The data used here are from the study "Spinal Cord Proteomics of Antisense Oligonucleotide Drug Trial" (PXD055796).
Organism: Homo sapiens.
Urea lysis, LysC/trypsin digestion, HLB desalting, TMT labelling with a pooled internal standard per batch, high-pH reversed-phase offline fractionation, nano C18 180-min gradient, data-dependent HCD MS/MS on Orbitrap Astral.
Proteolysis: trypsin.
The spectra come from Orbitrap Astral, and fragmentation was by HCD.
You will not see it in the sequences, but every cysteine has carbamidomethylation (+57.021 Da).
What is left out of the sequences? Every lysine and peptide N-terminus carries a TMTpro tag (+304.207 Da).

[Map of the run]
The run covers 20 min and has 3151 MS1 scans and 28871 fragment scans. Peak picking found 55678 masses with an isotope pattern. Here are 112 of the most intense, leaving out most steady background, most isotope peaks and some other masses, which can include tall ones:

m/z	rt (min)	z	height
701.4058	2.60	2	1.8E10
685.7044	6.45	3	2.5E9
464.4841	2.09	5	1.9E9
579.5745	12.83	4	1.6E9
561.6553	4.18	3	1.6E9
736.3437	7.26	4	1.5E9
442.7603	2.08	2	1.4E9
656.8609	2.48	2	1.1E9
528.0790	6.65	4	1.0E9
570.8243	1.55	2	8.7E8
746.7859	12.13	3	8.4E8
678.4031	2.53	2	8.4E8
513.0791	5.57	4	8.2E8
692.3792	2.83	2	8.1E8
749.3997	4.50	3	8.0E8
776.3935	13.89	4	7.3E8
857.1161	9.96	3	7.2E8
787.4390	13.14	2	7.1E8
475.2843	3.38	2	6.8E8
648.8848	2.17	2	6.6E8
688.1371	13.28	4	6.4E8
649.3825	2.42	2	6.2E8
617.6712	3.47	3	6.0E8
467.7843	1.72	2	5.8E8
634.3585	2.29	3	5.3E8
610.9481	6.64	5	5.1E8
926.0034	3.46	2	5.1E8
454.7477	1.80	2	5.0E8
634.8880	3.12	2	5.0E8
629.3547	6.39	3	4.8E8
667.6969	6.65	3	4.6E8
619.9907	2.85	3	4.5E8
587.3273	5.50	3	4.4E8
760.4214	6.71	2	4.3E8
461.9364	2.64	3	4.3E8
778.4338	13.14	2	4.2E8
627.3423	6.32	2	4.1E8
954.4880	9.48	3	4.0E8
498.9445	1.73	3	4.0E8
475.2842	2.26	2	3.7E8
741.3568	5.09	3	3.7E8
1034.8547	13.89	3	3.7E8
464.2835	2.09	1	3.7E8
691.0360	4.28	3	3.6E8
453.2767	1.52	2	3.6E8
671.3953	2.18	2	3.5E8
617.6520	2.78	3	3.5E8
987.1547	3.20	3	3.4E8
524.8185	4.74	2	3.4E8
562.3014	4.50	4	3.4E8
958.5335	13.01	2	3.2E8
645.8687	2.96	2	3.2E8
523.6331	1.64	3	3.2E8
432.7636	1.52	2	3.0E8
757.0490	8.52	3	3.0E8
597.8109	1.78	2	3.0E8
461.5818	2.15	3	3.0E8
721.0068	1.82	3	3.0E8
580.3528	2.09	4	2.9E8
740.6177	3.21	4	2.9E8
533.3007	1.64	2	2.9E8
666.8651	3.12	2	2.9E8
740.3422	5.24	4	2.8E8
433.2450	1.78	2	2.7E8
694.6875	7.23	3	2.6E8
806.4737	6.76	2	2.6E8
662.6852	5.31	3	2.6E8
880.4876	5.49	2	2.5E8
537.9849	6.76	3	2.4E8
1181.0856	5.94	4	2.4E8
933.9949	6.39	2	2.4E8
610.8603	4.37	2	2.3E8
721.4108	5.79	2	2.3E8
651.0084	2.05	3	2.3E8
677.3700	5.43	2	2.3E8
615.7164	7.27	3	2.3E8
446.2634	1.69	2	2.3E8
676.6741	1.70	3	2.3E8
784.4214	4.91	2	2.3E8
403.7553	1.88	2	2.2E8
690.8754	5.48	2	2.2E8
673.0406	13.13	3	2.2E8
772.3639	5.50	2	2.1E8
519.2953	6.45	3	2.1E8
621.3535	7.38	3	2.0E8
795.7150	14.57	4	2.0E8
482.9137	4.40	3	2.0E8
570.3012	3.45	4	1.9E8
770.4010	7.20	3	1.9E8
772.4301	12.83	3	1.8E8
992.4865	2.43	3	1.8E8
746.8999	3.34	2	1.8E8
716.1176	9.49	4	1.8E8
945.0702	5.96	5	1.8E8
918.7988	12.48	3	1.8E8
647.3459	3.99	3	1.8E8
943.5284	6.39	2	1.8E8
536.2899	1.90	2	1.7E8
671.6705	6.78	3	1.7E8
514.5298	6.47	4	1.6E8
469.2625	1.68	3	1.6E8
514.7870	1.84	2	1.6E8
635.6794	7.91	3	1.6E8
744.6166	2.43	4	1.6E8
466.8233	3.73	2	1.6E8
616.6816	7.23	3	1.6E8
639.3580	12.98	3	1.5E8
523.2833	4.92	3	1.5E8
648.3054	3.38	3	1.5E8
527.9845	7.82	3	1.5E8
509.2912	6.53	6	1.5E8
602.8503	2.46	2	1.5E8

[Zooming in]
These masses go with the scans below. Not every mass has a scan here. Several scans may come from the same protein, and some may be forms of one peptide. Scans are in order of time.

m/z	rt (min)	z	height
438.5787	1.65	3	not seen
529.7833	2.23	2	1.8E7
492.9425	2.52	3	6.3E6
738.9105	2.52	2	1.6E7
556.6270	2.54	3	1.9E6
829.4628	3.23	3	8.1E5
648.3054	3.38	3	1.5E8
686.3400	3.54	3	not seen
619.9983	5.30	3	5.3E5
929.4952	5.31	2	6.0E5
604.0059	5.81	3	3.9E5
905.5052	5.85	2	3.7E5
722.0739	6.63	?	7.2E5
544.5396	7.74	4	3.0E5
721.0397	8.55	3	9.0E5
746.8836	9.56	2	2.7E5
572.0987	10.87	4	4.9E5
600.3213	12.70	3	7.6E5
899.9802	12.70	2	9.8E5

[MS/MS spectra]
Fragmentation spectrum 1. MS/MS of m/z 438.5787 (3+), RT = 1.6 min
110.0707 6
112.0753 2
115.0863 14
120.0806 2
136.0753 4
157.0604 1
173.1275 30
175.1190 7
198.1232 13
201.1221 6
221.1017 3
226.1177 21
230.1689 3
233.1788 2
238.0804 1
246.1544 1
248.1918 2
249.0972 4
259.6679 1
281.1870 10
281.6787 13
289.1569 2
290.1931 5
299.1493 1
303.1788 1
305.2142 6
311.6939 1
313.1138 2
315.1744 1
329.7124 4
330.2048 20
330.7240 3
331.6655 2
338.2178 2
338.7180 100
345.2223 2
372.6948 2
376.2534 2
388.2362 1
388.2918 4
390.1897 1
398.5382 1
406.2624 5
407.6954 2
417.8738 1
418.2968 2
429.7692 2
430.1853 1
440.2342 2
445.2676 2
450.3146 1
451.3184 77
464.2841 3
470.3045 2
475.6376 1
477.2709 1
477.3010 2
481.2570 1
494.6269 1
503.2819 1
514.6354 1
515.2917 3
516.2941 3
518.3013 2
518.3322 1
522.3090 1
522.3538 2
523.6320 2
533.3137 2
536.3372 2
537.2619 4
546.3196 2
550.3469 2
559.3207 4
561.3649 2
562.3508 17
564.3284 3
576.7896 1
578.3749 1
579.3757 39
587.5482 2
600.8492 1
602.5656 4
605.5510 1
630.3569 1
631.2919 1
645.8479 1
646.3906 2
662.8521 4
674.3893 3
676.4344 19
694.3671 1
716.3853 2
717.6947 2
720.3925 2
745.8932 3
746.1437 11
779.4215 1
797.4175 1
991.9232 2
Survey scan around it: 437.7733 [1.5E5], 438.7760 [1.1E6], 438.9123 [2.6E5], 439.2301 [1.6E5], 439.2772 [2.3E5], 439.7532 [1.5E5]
Candidates:
1. VNQLDHGAR (toss-up, 45%)
2. anything else (toss-up, 55%)
Source protein: Isoform 10 of Dystrobrevin alpha (DTNA, Q9Y4J8-10), if the peptide is right
Peak labels:
| m/z | ion |
|---|---|
| 175.1190 | y1 |
| 246.1544 | y2 |
| 303.1788 | y3 |
| 440.2342 | y4 |
| 518.3322 | b2 |
| 646.3906 | b3 |
| 537.2619 | y5-H2O |
| 390.1897 | y7-NH3²⁺ |
| 110.0707 | imm H |
| 305.2142 | tag ion |

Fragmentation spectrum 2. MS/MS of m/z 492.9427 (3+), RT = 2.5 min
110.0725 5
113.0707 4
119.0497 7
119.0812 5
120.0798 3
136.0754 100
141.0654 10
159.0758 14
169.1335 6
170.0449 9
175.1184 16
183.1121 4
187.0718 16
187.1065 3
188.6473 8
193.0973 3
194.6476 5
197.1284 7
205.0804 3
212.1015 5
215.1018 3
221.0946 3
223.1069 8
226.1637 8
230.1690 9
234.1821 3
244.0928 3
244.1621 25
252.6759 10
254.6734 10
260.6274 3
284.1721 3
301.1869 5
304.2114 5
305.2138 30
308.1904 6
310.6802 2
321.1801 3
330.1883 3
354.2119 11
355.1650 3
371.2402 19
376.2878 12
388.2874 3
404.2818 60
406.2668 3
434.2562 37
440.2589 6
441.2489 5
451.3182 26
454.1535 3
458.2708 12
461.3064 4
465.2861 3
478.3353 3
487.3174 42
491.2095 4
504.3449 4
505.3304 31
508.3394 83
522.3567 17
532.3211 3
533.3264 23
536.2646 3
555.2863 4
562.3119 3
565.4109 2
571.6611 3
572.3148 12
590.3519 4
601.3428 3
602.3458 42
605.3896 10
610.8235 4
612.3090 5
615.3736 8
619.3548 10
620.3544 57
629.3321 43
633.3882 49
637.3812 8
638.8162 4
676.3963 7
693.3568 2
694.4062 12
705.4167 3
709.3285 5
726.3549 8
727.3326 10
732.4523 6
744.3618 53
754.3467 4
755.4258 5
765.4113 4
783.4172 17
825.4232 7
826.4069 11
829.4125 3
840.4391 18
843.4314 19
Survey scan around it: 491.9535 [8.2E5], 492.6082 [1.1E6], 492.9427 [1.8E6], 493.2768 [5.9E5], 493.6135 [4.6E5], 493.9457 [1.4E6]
Candidates:
1. EVSYGEGK (very likely, 95%)
Source protein: Ras-related protein Rap-2b (RAP2B, P61225)
Peak labels:
| m/z | ion |
|---|---|
| 451.3182 | y1 |
| 226.1637 | y1²⁺ |
| 508.3394 | y2 |
| 254.6734 | y2²⁺ |
| 637.3812 | y3 |
| 694.4062 | y4 |
| 434.2562 | b1 |
| 533.3264 | b2 |
| 620.3544 | b3 |
| 783.4172 | b4 |
| 840.4391 | b5 |
| 310.6802 | y3-NH3²⁺ |
| 676.3963 | y4-H2O |
| 602.3458 | b3-H2O |
| 765.4113 | b4-H2O |
| 505.3304 | a2 |
| 755.4258 | a4 |
| 244.0928 | internal GEG |
| 136.0754 | imm Y |
| 305.2138 | tag ion |

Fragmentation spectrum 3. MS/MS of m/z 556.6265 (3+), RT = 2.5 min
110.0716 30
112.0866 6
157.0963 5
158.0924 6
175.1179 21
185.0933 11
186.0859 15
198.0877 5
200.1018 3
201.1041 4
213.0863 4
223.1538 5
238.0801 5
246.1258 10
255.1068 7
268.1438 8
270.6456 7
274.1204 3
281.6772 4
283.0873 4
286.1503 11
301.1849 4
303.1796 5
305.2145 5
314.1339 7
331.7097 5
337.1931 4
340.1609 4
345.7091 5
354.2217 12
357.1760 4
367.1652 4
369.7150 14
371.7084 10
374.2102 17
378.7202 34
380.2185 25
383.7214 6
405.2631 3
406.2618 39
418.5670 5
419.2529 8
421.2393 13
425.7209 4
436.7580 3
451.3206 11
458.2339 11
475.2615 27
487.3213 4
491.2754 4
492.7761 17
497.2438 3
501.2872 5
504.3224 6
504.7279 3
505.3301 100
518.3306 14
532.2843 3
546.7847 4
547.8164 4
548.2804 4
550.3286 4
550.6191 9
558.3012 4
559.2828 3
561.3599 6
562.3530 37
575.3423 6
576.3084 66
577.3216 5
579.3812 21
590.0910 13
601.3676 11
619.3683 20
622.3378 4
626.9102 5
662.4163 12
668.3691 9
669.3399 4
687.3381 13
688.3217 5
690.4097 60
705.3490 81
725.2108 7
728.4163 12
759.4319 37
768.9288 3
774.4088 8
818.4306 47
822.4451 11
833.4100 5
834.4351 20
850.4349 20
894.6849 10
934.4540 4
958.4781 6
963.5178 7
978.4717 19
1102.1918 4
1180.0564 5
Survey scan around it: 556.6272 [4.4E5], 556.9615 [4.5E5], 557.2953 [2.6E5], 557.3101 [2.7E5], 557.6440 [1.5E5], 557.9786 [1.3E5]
Candidates:
1. TVGQCLETTAQR (near certain, 99%)
Source protein: Medium-chain acyl-CoA ligase ACSF2, mitochondrial (ACSF2, Q96CM8)
Peak labels:
| m/z | ion |
|---|---|
| 175.1179 | y1 |
| 303.1796 | y2 |
| 374.2102 | y3 |
| 475.2615 | y4 |
| 576.3084 | y5 |
| 705.3490 | y6 |
| 818.4306 | y7 |
| 978.4717 | y8 |
| 406.2618 | b1 |
| 505.3301 | b2 |
| 562.3530 | b3 |
| 690.4097 | b4 |
| 850.4349 | b5 |
| 963.5178 | b6 |
| 158.0924 | y1-NH3 |
| 286.1503 | y2-NH3 |
| 458.2339 | y4-NH3 |
| 558.3012 | y5-H2O |
| 559.2828 | y5-NH3 |
| 687.3381 | y6-H2O |
| 688.3217 | y6-NH3 |
| 487.3213 | b2-H2O |
| 833.4100 | b5-NH3 |
| 662.4163 | a4 |
| 822.4451 | a5 |
| 550.6191 | parent-H2O³⁺ |
| 834.4351 | parent²⁺ |
| 157.0963 | internal VG |
| 186.0859 | internal GQ |
| 200.1018 | internal AQ |
| 246.1258 | internal CL-CO |
| 274.1204 | internal CL |
| 112.0866 | imm R-NH3 |
| 305.2145 | tag ion |

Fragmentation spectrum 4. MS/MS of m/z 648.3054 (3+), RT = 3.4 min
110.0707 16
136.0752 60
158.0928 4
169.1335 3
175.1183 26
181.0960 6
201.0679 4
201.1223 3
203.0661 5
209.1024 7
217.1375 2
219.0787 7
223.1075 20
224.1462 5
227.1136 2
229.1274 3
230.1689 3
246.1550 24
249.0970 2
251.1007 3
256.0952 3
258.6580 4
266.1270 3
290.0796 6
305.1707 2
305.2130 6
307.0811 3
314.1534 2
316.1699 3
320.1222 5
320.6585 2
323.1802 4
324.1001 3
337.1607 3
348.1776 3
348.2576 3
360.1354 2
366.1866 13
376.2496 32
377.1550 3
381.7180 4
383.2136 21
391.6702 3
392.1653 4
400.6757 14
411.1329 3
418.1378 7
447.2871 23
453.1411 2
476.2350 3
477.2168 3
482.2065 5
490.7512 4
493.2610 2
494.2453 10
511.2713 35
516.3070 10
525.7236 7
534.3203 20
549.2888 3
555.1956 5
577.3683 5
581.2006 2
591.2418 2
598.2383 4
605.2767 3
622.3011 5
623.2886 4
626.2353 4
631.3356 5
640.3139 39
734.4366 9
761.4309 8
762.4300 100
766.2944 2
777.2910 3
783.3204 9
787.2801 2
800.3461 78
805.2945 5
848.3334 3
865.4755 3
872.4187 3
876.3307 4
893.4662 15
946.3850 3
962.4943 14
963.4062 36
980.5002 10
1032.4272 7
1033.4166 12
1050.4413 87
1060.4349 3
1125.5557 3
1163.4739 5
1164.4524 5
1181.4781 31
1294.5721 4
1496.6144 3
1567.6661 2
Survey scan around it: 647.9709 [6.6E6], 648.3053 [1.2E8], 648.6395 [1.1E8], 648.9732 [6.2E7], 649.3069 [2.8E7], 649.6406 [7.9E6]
Candidates:
1. AASDLMSYCEQHAR (near certain, 99%)
Source protein: Guanine nucleotide-binding protein G(I)/G(S)/G(O) subunit gamma-7 (GNG7, O60262)
Peak labels:
| m/z | ion |
|---|---|
| 175.1183 | y1 |
| 246.1550 | y2 |
| 383.2136 | y3 |
| 511.2713 | y4 |
| 640.3139 | y5 |
| 320.6585 | y5²⁺ |
| 800.3461 | y6 |
| 400.6757 | y6²⁺ |
| 963.4062 | y7 |
| 482.2065 | y7²⁺ |
| 1050.4413 | y8 |
| 525.7236 | y8²⁺ |
| 1181.4781 | y9 |
| 591.2418 | y9²⁺ |
| 1294.5721 | y10 |
| 1496.6144 | y12 |
| 1567.6661 | y13 |
| 376.2496 | b1 |
| 447.2871 | b2 |
| 534.3203 | b3 |
| 762.4300 | b5 |
| 893.4662 | b6 |
| 980.5002 | b7 |
| 158.0928 | y1-NH3 |
| 229.1274 | y2-NH3 |
| 366.1866 | y3-NH3 |
| 493.2610 | y4-H2O |
| 494.2453 | y4-NH3 |
| 622.3011 | y5-H2O |
| 623.2886 | y5-NH3 |
| 783.3204 | y6-NH3 |
| 391.6702 | y6-H2O²⁺ |
| 392.1653 | y6-NH3²⁺ |
| 946.3850 | y7-NH3 |
| 1032.4272 | y8-H2O |
| 1033.4166 | y8-NH3 |
| 1163.4739 | y9-H2O |
| 1164.4524 | y9-NH3 |
| 516.3070 | b3-H2O |
| 631.3356 | b4-H2O |
| 962.4943 | b7-H2O |
| 1125.5557 | b8-H2O |
| 348.2576 | a1 |
| 734.4366 | a5 |
| 865.4755 | a6 |
| 201.0679 | internal MS-H2O |
| 203.0661 | internal SD |
| 209.1024 | internal HA |
| 219.0787 | internal MS |
| 223.1075 | internal SY-CO |
| 251.1007 | internal SY |
| 290.0796 | internal CE |
| 324.1001 | internal YC |
| 337.1607 | internal QHA |
| 411.1329 | internal SYC |
| 418.1378 | internal CEQ |
| 453.1411 | internal YCE |
| 555.1956 | internal CEQH |
| 581.2006 | internal YCEQ |
| 110.0707 | imm H |
| 136.0752 | imm Y |
| 305.2130 | tag ion |

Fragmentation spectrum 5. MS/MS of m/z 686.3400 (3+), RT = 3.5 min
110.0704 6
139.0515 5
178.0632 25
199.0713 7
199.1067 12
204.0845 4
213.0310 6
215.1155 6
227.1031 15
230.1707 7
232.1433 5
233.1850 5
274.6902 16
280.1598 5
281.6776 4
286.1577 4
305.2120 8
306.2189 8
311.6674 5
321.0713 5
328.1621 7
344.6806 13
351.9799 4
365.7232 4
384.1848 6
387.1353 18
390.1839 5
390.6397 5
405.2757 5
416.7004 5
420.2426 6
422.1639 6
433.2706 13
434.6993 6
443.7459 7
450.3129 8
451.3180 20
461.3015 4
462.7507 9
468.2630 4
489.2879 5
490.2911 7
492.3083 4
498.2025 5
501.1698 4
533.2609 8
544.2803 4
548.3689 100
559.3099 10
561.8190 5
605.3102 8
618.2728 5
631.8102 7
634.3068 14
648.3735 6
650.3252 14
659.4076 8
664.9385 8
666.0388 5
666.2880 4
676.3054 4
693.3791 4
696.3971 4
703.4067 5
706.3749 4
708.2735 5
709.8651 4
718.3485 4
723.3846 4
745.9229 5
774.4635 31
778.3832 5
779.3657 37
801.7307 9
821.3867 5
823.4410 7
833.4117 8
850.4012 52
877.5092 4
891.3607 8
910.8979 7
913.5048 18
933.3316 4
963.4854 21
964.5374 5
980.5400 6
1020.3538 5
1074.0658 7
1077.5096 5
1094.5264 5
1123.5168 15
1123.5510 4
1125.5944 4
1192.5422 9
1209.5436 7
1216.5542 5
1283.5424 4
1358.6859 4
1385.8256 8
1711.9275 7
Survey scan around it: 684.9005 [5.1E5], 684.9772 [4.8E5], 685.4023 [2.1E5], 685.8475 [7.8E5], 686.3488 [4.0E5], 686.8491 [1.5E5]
Candidates:
1. QGCEALCCPEPK (near certain, 99%)
Source protein: C4b-binding protein alpha chain (C4BPA, P04003)
Peak labels:
| m/z | ion |
|---|---|
| 451.3180 | y1 |
| 548.3689 | y2 |
| 274.6902 | y2²⁺ |
| 774.4635 | y4 |
| 1094.5264 | y6 |
| 433.2706 | b1 |
| 490.2911 | b2 |
| 650.3252 | b3 |
| 779.3657 | b4 |
| 850.4012 | b5 |
| 963.4854 | b6 |
| 1123.5168 | b7 |
| 1283.5424 | b8 |
| 659.4076 | y3-H2O |
| 1077.5096 | y6-NH3 |
| 405.2757 | a1 |
| 305.2120 | tag ion |

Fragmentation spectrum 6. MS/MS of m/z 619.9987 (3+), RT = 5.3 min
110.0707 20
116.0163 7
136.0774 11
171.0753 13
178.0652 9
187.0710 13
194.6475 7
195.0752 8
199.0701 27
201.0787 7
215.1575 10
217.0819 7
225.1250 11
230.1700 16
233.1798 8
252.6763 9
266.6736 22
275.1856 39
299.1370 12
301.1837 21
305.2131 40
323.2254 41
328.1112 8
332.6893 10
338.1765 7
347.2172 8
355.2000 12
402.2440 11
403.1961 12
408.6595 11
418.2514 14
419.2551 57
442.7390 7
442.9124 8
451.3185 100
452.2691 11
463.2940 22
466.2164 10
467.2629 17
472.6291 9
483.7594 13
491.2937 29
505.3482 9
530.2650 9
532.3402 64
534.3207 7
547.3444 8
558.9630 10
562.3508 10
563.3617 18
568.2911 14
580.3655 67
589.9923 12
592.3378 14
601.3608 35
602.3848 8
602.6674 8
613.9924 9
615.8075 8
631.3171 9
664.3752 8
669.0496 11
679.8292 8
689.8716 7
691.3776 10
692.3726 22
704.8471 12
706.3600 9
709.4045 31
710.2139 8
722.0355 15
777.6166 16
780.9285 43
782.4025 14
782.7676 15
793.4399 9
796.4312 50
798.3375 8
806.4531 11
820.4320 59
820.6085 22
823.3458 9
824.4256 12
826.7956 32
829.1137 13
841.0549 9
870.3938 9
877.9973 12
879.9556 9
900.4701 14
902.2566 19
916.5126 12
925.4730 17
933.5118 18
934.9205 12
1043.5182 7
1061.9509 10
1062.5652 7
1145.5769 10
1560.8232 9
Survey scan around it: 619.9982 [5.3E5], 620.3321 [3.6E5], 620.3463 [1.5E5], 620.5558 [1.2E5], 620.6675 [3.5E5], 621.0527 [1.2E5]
Candidates:
1. NLCQLESEEK (near certain, 99%)
Source protein: Ubiquitin carboxyl-terminal hydrolase 40 (USP40, Q9NVE5)
Peak labels:
| m/z | ion |
|---|---|
| 451.3185 | y1 |
| 580.3655 | y2 |
| 709.4045 | y3 |
| 355.2000 | y3²⁺ |
| 796.4312 | y4 |
| 925.4730 | y5 |
| 419.2551 | b1 |
| 532.3402 | b2 |
| 692.3726 | b3 |
| 820.4320 | b4 |
| 933.5118 | b5 |
| 1062.5652 | b6 |
| 562.3508 | y2-H2O |
| 664.3752 | a3 |
| 613.9924 | parent-H2O³⁺ |
| 305.2131 | tag ion |

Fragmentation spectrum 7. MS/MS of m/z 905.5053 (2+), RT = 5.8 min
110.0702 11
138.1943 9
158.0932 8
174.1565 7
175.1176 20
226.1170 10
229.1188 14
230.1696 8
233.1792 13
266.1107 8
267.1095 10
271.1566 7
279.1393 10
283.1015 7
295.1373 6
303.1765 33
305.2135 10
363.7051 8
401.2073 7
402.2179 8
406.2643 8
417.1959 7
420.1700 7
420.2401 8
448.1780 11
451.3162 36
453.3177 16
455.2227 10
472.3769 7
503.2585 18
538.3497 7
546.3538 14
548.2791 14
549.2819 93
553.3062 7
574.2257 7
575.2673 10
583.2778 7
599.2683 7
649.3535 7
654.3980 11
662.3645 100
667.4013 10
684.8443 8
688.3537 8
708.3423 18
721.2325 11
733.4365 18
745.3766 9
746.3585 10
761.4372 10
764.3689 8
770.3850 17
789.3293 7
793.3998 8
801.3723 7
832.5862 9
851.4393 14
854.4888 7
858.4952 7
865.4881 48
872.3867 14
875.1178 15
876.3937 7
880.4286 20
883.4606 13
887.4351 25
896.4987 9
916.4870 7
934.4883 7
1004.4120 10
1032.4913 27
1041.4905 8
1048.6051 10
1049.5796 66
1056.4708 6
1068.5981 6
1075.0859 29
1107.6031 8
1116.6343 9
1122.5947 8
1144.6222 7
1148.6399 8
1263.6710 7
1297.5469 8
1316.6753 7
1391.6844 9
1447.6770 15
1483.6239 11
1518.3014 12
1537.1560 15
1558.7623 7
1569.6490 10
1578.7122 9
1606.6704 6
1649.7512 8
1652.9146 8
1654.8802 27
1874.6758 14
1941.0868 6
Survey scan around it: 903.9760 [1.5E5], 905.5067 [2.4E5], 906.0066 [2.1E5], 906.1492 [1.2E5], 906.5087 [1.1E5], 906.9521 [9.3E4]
Candidates:
1. EDLVPSPTSEK (near certain, 98%)
Source protein: Isoform 10 of Dystrobrevin alpha (DTNA, Q9Y4J8-10) (or a close relative)
Peak labels:
| m/z | ion |
|---|---|
| 451.3162 | y1 |
| 667.4013 | y3 |
| 865.4881 | y5 |
| 1049.5796 | y7 |
| 1148.6399 | y8 |
| 549.2819 | b2 |
| 662.3645 | b3 |
| 761.4372 | b4 |
| 858.4952 | b5 |
| 406.2643 | a1 |
| 733.4365 | a4 |
| 896.4987 | parent-H2O²⁺ |
| 599.2683 | internal PSPTSE |
| 305.2135 | tag ion |

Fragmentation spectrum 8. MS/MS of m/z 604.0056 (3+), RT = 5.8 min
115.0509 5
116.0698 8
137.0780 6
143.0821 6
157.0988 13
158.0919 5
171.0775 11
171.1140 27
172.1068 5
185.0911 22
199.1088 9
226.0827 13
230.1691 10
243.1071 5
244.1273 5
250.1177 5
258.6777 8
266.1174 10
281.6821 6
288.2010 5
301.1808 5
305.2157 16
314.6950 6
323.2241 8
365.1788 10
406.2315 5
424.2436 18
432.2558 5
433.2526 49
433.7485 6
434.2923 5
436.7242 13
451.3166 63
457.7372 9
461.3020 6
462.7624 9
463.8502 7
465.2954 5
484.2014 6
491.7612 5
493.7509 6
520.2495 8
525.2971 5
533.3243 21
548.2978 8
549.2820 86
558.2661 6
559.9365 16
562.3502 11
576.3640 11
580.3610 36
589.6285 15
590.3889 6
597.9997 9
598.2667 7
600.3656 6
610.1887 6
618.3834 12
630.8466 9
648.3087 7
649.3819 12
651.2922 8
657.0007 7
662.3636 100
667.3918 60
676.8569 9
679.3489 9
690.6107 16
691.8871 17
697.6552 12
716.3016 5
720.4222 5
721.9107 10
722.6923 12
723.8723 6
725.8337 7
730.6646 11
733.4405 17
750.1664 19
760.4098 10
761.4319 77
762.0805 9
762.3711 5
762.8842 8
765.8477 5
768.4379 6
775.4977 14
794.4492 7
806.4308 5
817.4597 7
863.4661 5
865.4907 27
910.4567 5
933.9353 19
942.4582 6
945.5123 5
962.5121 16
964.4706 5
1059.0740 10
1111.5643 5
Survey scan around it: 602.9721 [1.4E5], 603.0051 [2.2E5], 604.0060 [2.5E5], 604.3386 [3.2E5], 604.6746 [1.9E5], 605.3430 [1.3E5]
The same neutral mass as scan 7, in a different charge state and at about the same time. Shared peaks include that scan's b2, b3, b4, y1, y3 and y5.
Candidates:
1. EDLVPSPTSEK (near certain, 99%)
Source protein: Isoform 10 of Dystrobrevin alpha (DTNA, Q9Y4J8-10) (or a close relative)
Peak labels:
| m/z | ion |
|---|---|
| 451.3166 | y1 |
| 580.3610 | y2 |
| 667.3918 | y3 |
| 768.4379 | y4 |
| 865.4907 | y5 |
| 433.2526 | y5²⁺ |
| 525.2971 | y7²⁺ |
| 549.2820 | b2 |
| 662.3636 | b3 |
| 761.4319 | b4 |
| 945.5123 | b6 |
| 434.2923 | y1-NH3 |
| 562.3502 | y2-H2O |
| 281.6821 | y2-H2O²⁺ |
| 649.3819 | y3-H2O |
| 424.2436 | y5-H2O²⁺ |
| 733.4405 | a4 |
| 597.9997 | parent-H2O³⁺ |
| 185.0911 | internal PS |
| 199.1088 | internal PT |
| 305.2157 | tag ion |

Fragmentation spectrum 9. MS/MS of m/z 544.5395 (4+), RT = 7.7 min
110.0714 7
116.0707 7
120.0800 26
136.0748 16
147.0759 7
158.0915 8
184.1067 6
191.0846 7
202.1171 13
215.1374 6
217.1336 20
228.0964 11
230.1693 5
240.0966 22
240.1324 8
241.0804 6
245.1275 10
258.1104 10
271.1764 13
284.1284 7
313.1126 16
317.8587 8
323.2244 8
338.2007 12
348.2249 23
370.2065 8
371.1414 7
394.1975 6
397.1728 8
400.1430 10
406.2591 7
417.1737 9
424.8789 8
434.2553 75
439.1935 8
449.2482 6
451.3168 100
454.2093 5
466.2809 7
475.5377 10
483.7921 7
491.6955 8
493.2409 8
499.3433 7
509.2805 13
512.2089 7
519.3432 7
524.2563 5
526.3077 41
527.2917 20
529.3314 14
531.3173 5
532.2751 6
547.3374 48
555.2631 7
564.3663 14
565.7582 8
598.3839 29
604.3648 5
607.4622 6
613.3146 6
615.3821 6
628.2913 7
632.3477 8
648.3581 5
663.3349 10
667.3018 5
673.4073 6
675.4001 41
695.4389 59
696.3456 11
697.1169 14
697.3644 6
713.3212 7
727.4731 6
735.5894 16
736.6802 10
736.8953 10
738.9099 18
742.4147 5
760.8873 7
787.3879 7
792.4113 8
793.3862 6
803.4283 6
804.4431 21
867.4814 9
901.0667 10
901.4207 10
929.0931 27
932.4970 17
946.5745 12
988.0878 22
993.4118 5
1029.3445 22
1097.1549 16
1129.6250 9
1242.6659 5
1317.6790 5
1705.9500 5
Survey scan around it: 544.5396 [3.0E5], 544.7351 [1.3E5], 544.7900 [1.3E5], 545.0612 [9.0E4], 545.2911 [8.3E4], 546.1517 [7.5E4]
Candidates:
1. ELQEQMSRGDPFK isolated at M+2 (toss-up, 50%)
2. ELQEQ[+0.9840]MSRGDPFK isolated at M+1 (toss-up, 40%)
The extra dalton could be deamidation or an isotope peak.
Source protein: eIF5-mimic protein 2 (BZW1, Q7L1Q6)
Peak labels (top candidate):
| m/z | ion |
|---|---|
| 451.3168 | y1 |
| 598.3839 | y2 |
| 695.4389 | y3 |
| 348.2249 | y3²⁺ |
| 867.4814 | y5 |
| 434.2553 | b1 |
| 547.3374 | b2 |
| 675.4001 | b3 |
| 804.4431 | b4 |
| 932.4970 | b5 |
| 529.3314 | b2-H2O |
| 406.2591 | a1 |
| 519.3432 | a2 |
| 417.1737 | internal GDPF |
| 120.0800 | imm F |

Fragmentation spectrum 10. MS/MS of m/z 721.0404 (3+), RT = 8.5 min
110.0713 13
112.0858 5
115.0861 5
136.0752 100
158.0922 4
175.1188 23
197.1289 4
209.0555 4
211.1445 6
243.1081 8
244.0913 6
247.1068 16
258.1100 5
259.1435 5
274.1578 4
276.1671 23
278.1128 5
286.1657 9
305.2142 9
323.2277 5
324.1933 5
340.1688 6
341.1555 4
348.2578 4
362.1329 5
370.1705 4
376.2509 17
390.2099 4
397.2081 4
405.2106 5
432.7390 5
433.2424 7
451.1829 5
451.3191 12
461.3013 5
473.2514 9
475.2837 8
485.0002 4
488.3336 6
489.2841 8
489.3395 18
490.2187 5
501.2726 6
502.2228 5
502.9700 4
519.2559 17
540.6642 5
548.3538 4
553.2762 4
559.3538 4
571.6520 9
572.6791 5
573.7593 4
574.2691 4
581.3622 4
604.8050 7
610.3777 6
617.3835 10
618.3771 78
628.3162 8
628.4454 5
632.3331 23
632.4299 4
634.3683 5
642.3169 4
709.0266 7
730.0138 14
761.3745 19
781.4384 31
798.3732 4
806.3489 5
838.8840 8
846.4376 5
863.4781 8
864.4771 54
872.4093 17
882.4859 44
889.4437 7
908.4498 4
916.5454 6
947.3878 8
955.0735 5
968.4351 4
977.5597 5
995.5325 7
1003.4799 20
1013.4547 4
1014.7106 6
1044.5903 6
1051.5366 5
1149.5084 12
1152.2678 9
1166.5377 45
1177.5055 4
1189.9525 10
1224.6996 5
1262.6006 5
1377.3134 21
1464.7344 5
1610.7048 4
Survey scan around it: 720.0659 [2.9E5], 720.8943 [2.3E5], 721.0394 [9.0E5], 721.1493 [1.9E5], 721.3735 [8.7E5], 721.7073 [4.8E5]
Candidates:
1. ALEYTIYNQELNETR (near certain, 99%)
Source protein: Structural maintenance of chromosomes protein 3 (SMC3, Q9UQE7)
Peak labels:
| m/z | ion |
|---|---|
| 175.1188 | y1 |
| 276.1671 | y2 |
| 405.2106 | y3 |
| 519.2559 | y4 |
| 632.3331 | y5 |
| 761.3745 | y6 |
| 889.4437 | y7 |
| 1003.4799 | y8 |
| 1166.5377 | y9 |
| 376.2509 | b1 |
| 489.3395 | b2 |
| 618.3771 | b3 |
| 781.4384 | b4 |
| 882.4859 | b5 |
| 158.0922 | y1-NH3 |
| 259.1435 | y2-NH3 |
| 502.2228 | y4-NH3 |
| 872.4093 | y7-NH3 |
| 1149.5084 | y9-NH3 |
| 1262.6006 | y10-NH3 |
| 864.4771 | b5-H2O |
| 977.5597 | b6-H2O |
| 348.2578 | a1 |
| 243.1081 | internal NQ |
| 244.0913 | internal NE |
| 258.1100 | internal QE |
| 278.1128 | internal YN |
| 112.0858 | imm R-NH3 |
| 136.0752 | imm Y |
| 305.2142 | tag ion |

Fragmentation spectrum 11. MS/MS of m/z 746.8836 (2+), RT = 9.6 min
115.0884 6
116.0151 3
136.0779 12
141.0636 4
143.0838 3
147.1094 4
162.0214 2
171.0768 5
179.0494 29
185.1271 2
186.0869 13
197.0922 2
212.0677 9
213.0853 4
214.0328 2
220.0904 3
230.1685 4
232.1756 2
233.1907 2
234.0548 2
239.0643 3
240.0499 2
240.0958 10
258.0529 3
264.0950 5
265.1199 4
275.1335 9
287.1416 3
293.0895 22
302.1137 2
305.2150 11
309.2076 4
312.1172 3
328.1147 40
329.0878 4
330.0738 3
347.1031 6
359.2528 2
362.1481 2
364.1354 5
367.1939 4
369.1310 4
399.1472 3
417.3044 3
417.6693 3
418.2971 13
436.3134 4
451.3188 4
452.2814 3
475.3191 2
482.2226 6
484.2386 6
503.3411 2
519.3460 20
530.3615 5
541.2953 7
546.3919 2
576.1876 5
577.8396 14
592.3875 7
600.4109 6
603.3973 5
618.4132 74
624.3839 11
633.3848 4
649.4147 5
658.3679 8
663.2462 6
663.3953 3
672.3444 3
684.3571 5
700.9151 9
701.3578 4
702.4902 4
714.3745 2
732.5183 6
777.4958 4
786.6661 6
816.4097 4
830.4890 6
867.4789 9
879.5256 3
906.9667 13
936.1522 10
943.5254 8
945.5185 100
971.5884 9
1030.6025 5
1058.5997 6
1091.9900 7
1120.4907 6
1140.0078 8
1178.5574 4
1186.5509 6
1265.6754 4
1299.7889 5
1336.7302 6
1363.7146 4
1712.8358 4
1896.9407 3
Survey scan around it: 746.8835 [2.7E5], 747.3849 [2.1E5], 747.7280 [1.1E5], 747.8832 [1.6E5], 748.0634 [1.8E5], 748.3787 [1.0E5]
Candidates:
1. LTVPDDIAANC (near certain, 99%)
Source protein: N(G),N(G)-dimethylarginine dimethylaminohydrolase 1 (DDAH1, O94760)
Peak labels:
| m/z | ion |
|---|---|
| 179.0494 | y1 |
| 293.0895 | y2 |
| 418.2971 | b1 |
| 519.3460 | b2 |
| 618.4132 | b3 |
| 830.4890 | b5 |
| 945.5185 | b6 |
| 1058.5997 | b7 |
| 347.1031 | y3-NH3 |
| 600.4109 | b3-H2O |
| 1030.6025 | a7 |
| 328.1147 | internal PDD |
| 305.2150 | tag ion |

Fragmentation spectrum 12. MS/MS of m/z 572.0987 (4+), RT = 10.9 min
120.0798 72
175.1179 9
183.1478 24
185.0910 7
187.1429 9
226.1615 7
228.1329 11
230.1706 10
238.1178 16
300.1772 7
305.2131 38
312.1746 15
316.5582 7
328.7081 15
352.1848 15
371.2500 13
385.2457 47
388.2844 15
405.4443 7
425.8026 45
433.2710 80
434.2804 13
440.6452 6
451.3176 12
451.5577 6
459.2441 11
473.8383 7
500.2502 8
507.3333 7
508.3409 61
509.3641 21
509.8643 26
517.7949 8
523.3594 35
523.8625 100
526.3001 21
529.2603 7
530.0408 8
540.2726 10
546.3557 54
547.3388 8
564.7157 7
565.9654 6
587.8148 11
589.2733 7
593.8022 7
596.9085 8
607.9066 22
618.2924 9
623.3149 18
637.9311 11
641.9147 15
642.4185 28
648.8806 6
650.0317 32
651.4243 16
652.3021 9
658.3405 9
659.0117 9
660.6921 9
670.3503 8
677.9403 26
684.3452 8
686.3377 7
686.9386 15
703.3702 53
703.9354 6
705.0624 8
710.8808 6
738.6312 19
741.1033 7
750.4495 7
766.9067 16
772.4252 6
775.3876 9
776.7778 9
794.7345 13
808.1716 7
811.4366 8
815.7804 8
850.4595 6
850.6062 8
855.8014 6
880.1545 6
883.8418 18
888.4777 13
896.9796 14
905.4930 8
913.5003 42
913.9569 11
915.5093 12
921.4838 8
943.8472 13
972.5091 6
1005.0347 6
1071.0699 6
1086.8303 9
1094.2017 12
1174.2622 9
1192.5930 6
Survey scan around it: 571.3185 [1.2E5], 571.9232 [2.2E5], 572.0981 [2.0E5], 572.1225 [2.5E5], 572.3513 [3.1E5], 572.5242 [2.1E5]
Candidates:
1. KLPVPASAPIPFFHR (near certain, 99%)
Source protein: Choline transporter-like protein 1 (SLC44A1, Q8WWI5)
Peak labels:
| m/z | ion |
|---|---|
| 175.1179 | y1 |
| 312.1746 | y2 |
| 459.2441 | y3 |
| 703.3702 | y5 |
| 352.1848 | y5²⁺ |
| 913.5003 | y7 |
| 850.6062 | b2 |
| 425.8026 | b2²⁺ |
| 523.8625 | b4²⁺ |
| 607.9066 | b6²⁺ |
| 651.4243 | b7²⁺ |
| 686.9386 | b8²⁺ |
| 686.3377 | y5-NH3 |
| 642.4185 | b7-H2O²⁺ |
| 677.9403 | b8-H2O²⁺ |
| 120.0798 | imm F |
| 305.2131 | tag ion |

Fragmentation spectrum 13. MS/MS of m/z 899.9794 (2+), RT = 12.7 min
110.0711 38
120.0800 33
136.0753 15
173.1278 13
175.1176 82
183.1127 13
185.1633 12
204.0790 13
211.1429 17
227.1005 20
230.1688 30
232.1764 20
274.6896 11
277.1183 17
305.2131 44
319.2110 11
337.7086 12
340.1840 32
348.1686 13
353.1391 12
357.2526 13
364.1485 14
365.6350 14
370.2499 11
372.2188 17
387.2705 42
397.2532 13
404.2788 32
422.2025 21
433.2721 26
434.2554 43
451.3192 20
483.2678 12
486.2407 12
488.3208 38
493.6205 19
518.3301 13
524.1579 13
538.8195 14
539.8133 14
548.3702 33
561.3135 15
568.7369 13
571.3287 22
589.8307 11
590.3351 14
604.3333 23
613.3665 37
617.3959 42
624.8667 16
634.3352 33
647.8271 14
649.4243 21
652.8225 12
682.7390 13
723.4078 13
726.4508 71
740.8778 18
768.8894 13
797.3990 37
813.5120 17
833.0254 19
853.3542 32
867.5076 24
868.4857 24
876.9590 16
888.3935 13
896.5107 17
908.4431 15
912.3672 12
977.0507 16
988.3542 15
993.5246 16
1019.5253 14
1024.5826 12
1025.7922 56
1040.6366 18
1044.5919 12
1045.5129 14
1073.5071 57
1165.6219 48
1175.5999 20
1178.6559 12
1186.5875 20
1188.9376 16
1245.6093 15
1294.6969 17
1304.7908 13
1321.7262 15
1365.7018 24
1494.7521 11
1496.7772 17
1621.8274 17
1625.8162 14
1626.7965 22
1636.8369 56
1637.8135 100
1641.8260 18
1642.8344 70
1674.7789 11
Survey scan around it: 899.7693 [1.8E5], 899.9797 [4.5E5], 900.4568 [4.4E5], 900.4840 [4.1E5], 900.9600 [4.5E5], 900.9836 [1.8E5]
Candidates:
1. EAEYFELPELVR (near certain, 99%)
Source protein: BTB/POZ domain-containing protein KCTD12 (KCTD12, Q96CX2)
Peak labels:
| m/z | ion |
|---|---|
| 175.1176 | y1 |
| 387.2705 | y3 |
| 613.3665 | y5 |
| 726.4508 | y6 |
| 1165.6219 | y9 |
| 1365.7018 | y11 |
| 434.2554 | b1 |
| 634.3352 | b3 |
| 797.3990 | b4 |
| 1073.5071 | b6 |
| 1186.5875 | b7 |
| 1045.5129 | a6 |
| 340.1840 | internal ELP |
| 364.1485 | internal AEY |
| 120.0800 | imm F |
| 136.0753 | imm Y |
| 305.2131 | tag ion |

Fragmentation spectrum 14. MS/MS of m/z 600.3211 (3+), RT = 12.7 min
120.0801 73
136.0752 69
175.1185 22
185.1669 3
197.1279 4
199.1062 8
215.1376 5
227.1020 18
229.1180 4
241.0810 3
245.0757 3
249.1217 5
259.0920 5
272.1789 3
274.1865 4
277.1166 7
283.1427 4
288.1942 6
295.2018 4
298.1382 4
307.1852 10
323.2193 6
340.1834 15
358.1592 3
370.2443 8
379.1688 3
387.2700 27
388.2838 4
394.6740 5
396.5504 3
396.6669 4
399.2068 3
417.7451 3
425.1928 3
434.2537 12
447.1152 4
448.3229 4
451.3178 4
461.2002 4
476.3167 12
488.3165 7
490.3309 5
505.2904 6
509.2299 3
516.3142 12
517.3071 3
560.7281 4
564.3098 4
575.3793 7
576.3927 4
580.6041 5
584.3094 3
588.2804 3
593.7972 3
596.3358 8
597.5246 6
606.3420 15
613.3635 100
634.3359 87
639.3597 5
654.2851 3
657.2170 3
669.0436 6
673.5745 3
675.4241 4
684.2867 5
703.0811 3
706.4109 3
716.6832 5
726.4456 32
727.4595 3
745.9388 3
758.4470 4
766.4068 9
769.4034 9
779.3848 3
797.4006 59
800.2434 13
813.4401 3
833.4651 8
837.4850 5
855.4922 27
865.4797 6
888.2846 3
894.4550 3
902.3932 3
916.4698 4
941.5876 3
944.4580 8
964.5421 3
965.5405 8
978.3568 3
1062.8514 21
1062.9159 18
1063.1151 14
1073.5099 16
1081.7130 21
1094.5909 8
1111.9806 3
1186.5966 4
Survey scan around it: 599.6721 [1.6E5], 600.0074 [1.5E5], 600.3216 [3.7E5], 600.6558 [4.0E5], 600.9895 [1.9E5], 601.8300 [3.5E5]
Same neutral mass as scan 13, in a different charge state and at about the same time. The peaks in common include scan 13's b3, b4, b6, b7, y1, y3, y5 and y6.
Candidates:
1. EAEYFELPELVR (near certain, 99%)
Source protein: BTB/POZ domain-containing protein KCTD12 (KCTD12, Q96CX2)
Peak labels:
| m/z | ion |
|---|---|
| 175.1185 | y1 |
| 274.1865 | y2 |
| 387.2700 | y3 |
| 516.3142 | y4 |
| 613.3635 | y5 |
| 307.1852 | y5²⁺ |
| 726.4456 | y6 |
| 855.4922 | y7 |
| 434.2537 | b1 |
| 505.2904 | b2 |
| 634.3359 | b3 |
| 797.4006 | b4 |
| 944.4580 | b5 |
| 1073.5099 | b6 |
| 1186.5966 | b7 |
| 370.2443 | y3-NH3 |
| 596.3358 | y5-NH3 |
| 837.4850 | y7-H2O |
| 779.3848 | b4-H2O |
| 606.3420 | a3 |
| 769.4034 | a4 |
| 916.4698 | a5 |
| 199.1062 | internal PE-CO |
| 227.1020 | internal PE |
| 249.1217 | internal FE-CO |
| 277.1166 | internal FE |
| 340.1834 | internal ELP |
| 120.0801 | imm F |
| 136.0752 | imm Y |

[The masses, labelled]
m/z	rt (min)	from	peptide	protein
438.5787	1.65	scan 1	VNQLDHGAR (only a guess)	DTNA, if the peptide is right
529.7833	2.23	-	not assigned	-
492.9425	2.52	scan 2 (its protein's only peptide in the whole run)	EVSYGEGK	RAP2B (rests on one peptide)
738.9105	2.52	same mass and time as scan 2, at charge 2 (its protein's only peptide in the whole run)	EVSYGEGK	RAP2B (rests on one peptide)
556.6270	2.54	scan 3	TVGQCLETTAQR	ACSF2
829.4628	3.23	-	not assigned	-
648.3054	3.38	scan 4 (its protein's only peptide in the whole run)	AASDLMSYCEQHAR	GNG7 (rests on one peptide)
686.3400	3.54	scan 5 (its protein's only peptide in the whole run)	QGCEALCCPEPK	C4BPA (rests on one peptide)
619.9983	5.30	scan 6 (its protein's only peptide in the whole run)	NLCQLESEEK	USP40 (rests on one peptide)
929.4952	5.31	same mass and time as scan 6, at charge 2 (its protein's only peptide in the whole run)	NLCQLESEEK	USP40 (rests on one peptide)
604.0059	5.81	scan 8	EDLVPSPTSEK	DTNA (or a close relative)
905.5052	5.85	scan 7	EDLVPSPTSEK	DTNA (or a close relative)
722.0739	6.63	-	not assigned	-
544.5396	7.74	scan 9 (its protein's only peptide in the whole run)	ELQEQMSRGDPFK isolated at M+2 (uncertain)	BZW1 (rests on one peptide)
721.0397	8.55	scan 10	ALEYTIYNQELNETR	SMC3
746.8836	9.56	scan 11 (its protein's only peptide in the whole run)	LTVPDDIAANC	DDAH1 (rests on one peptide)
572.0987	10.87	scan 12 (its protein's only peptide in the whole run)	KLPVPASAPIPFFHR	SLC44A1 (rests on one peptide)
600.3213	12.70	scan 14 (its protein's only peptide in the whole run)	EAEYFELPELVR	KCTD12 (rests on one peptide)
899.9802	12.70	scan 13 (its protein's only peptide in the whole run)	EAEYFELPELVR	KCTD12 (rests on one peptide)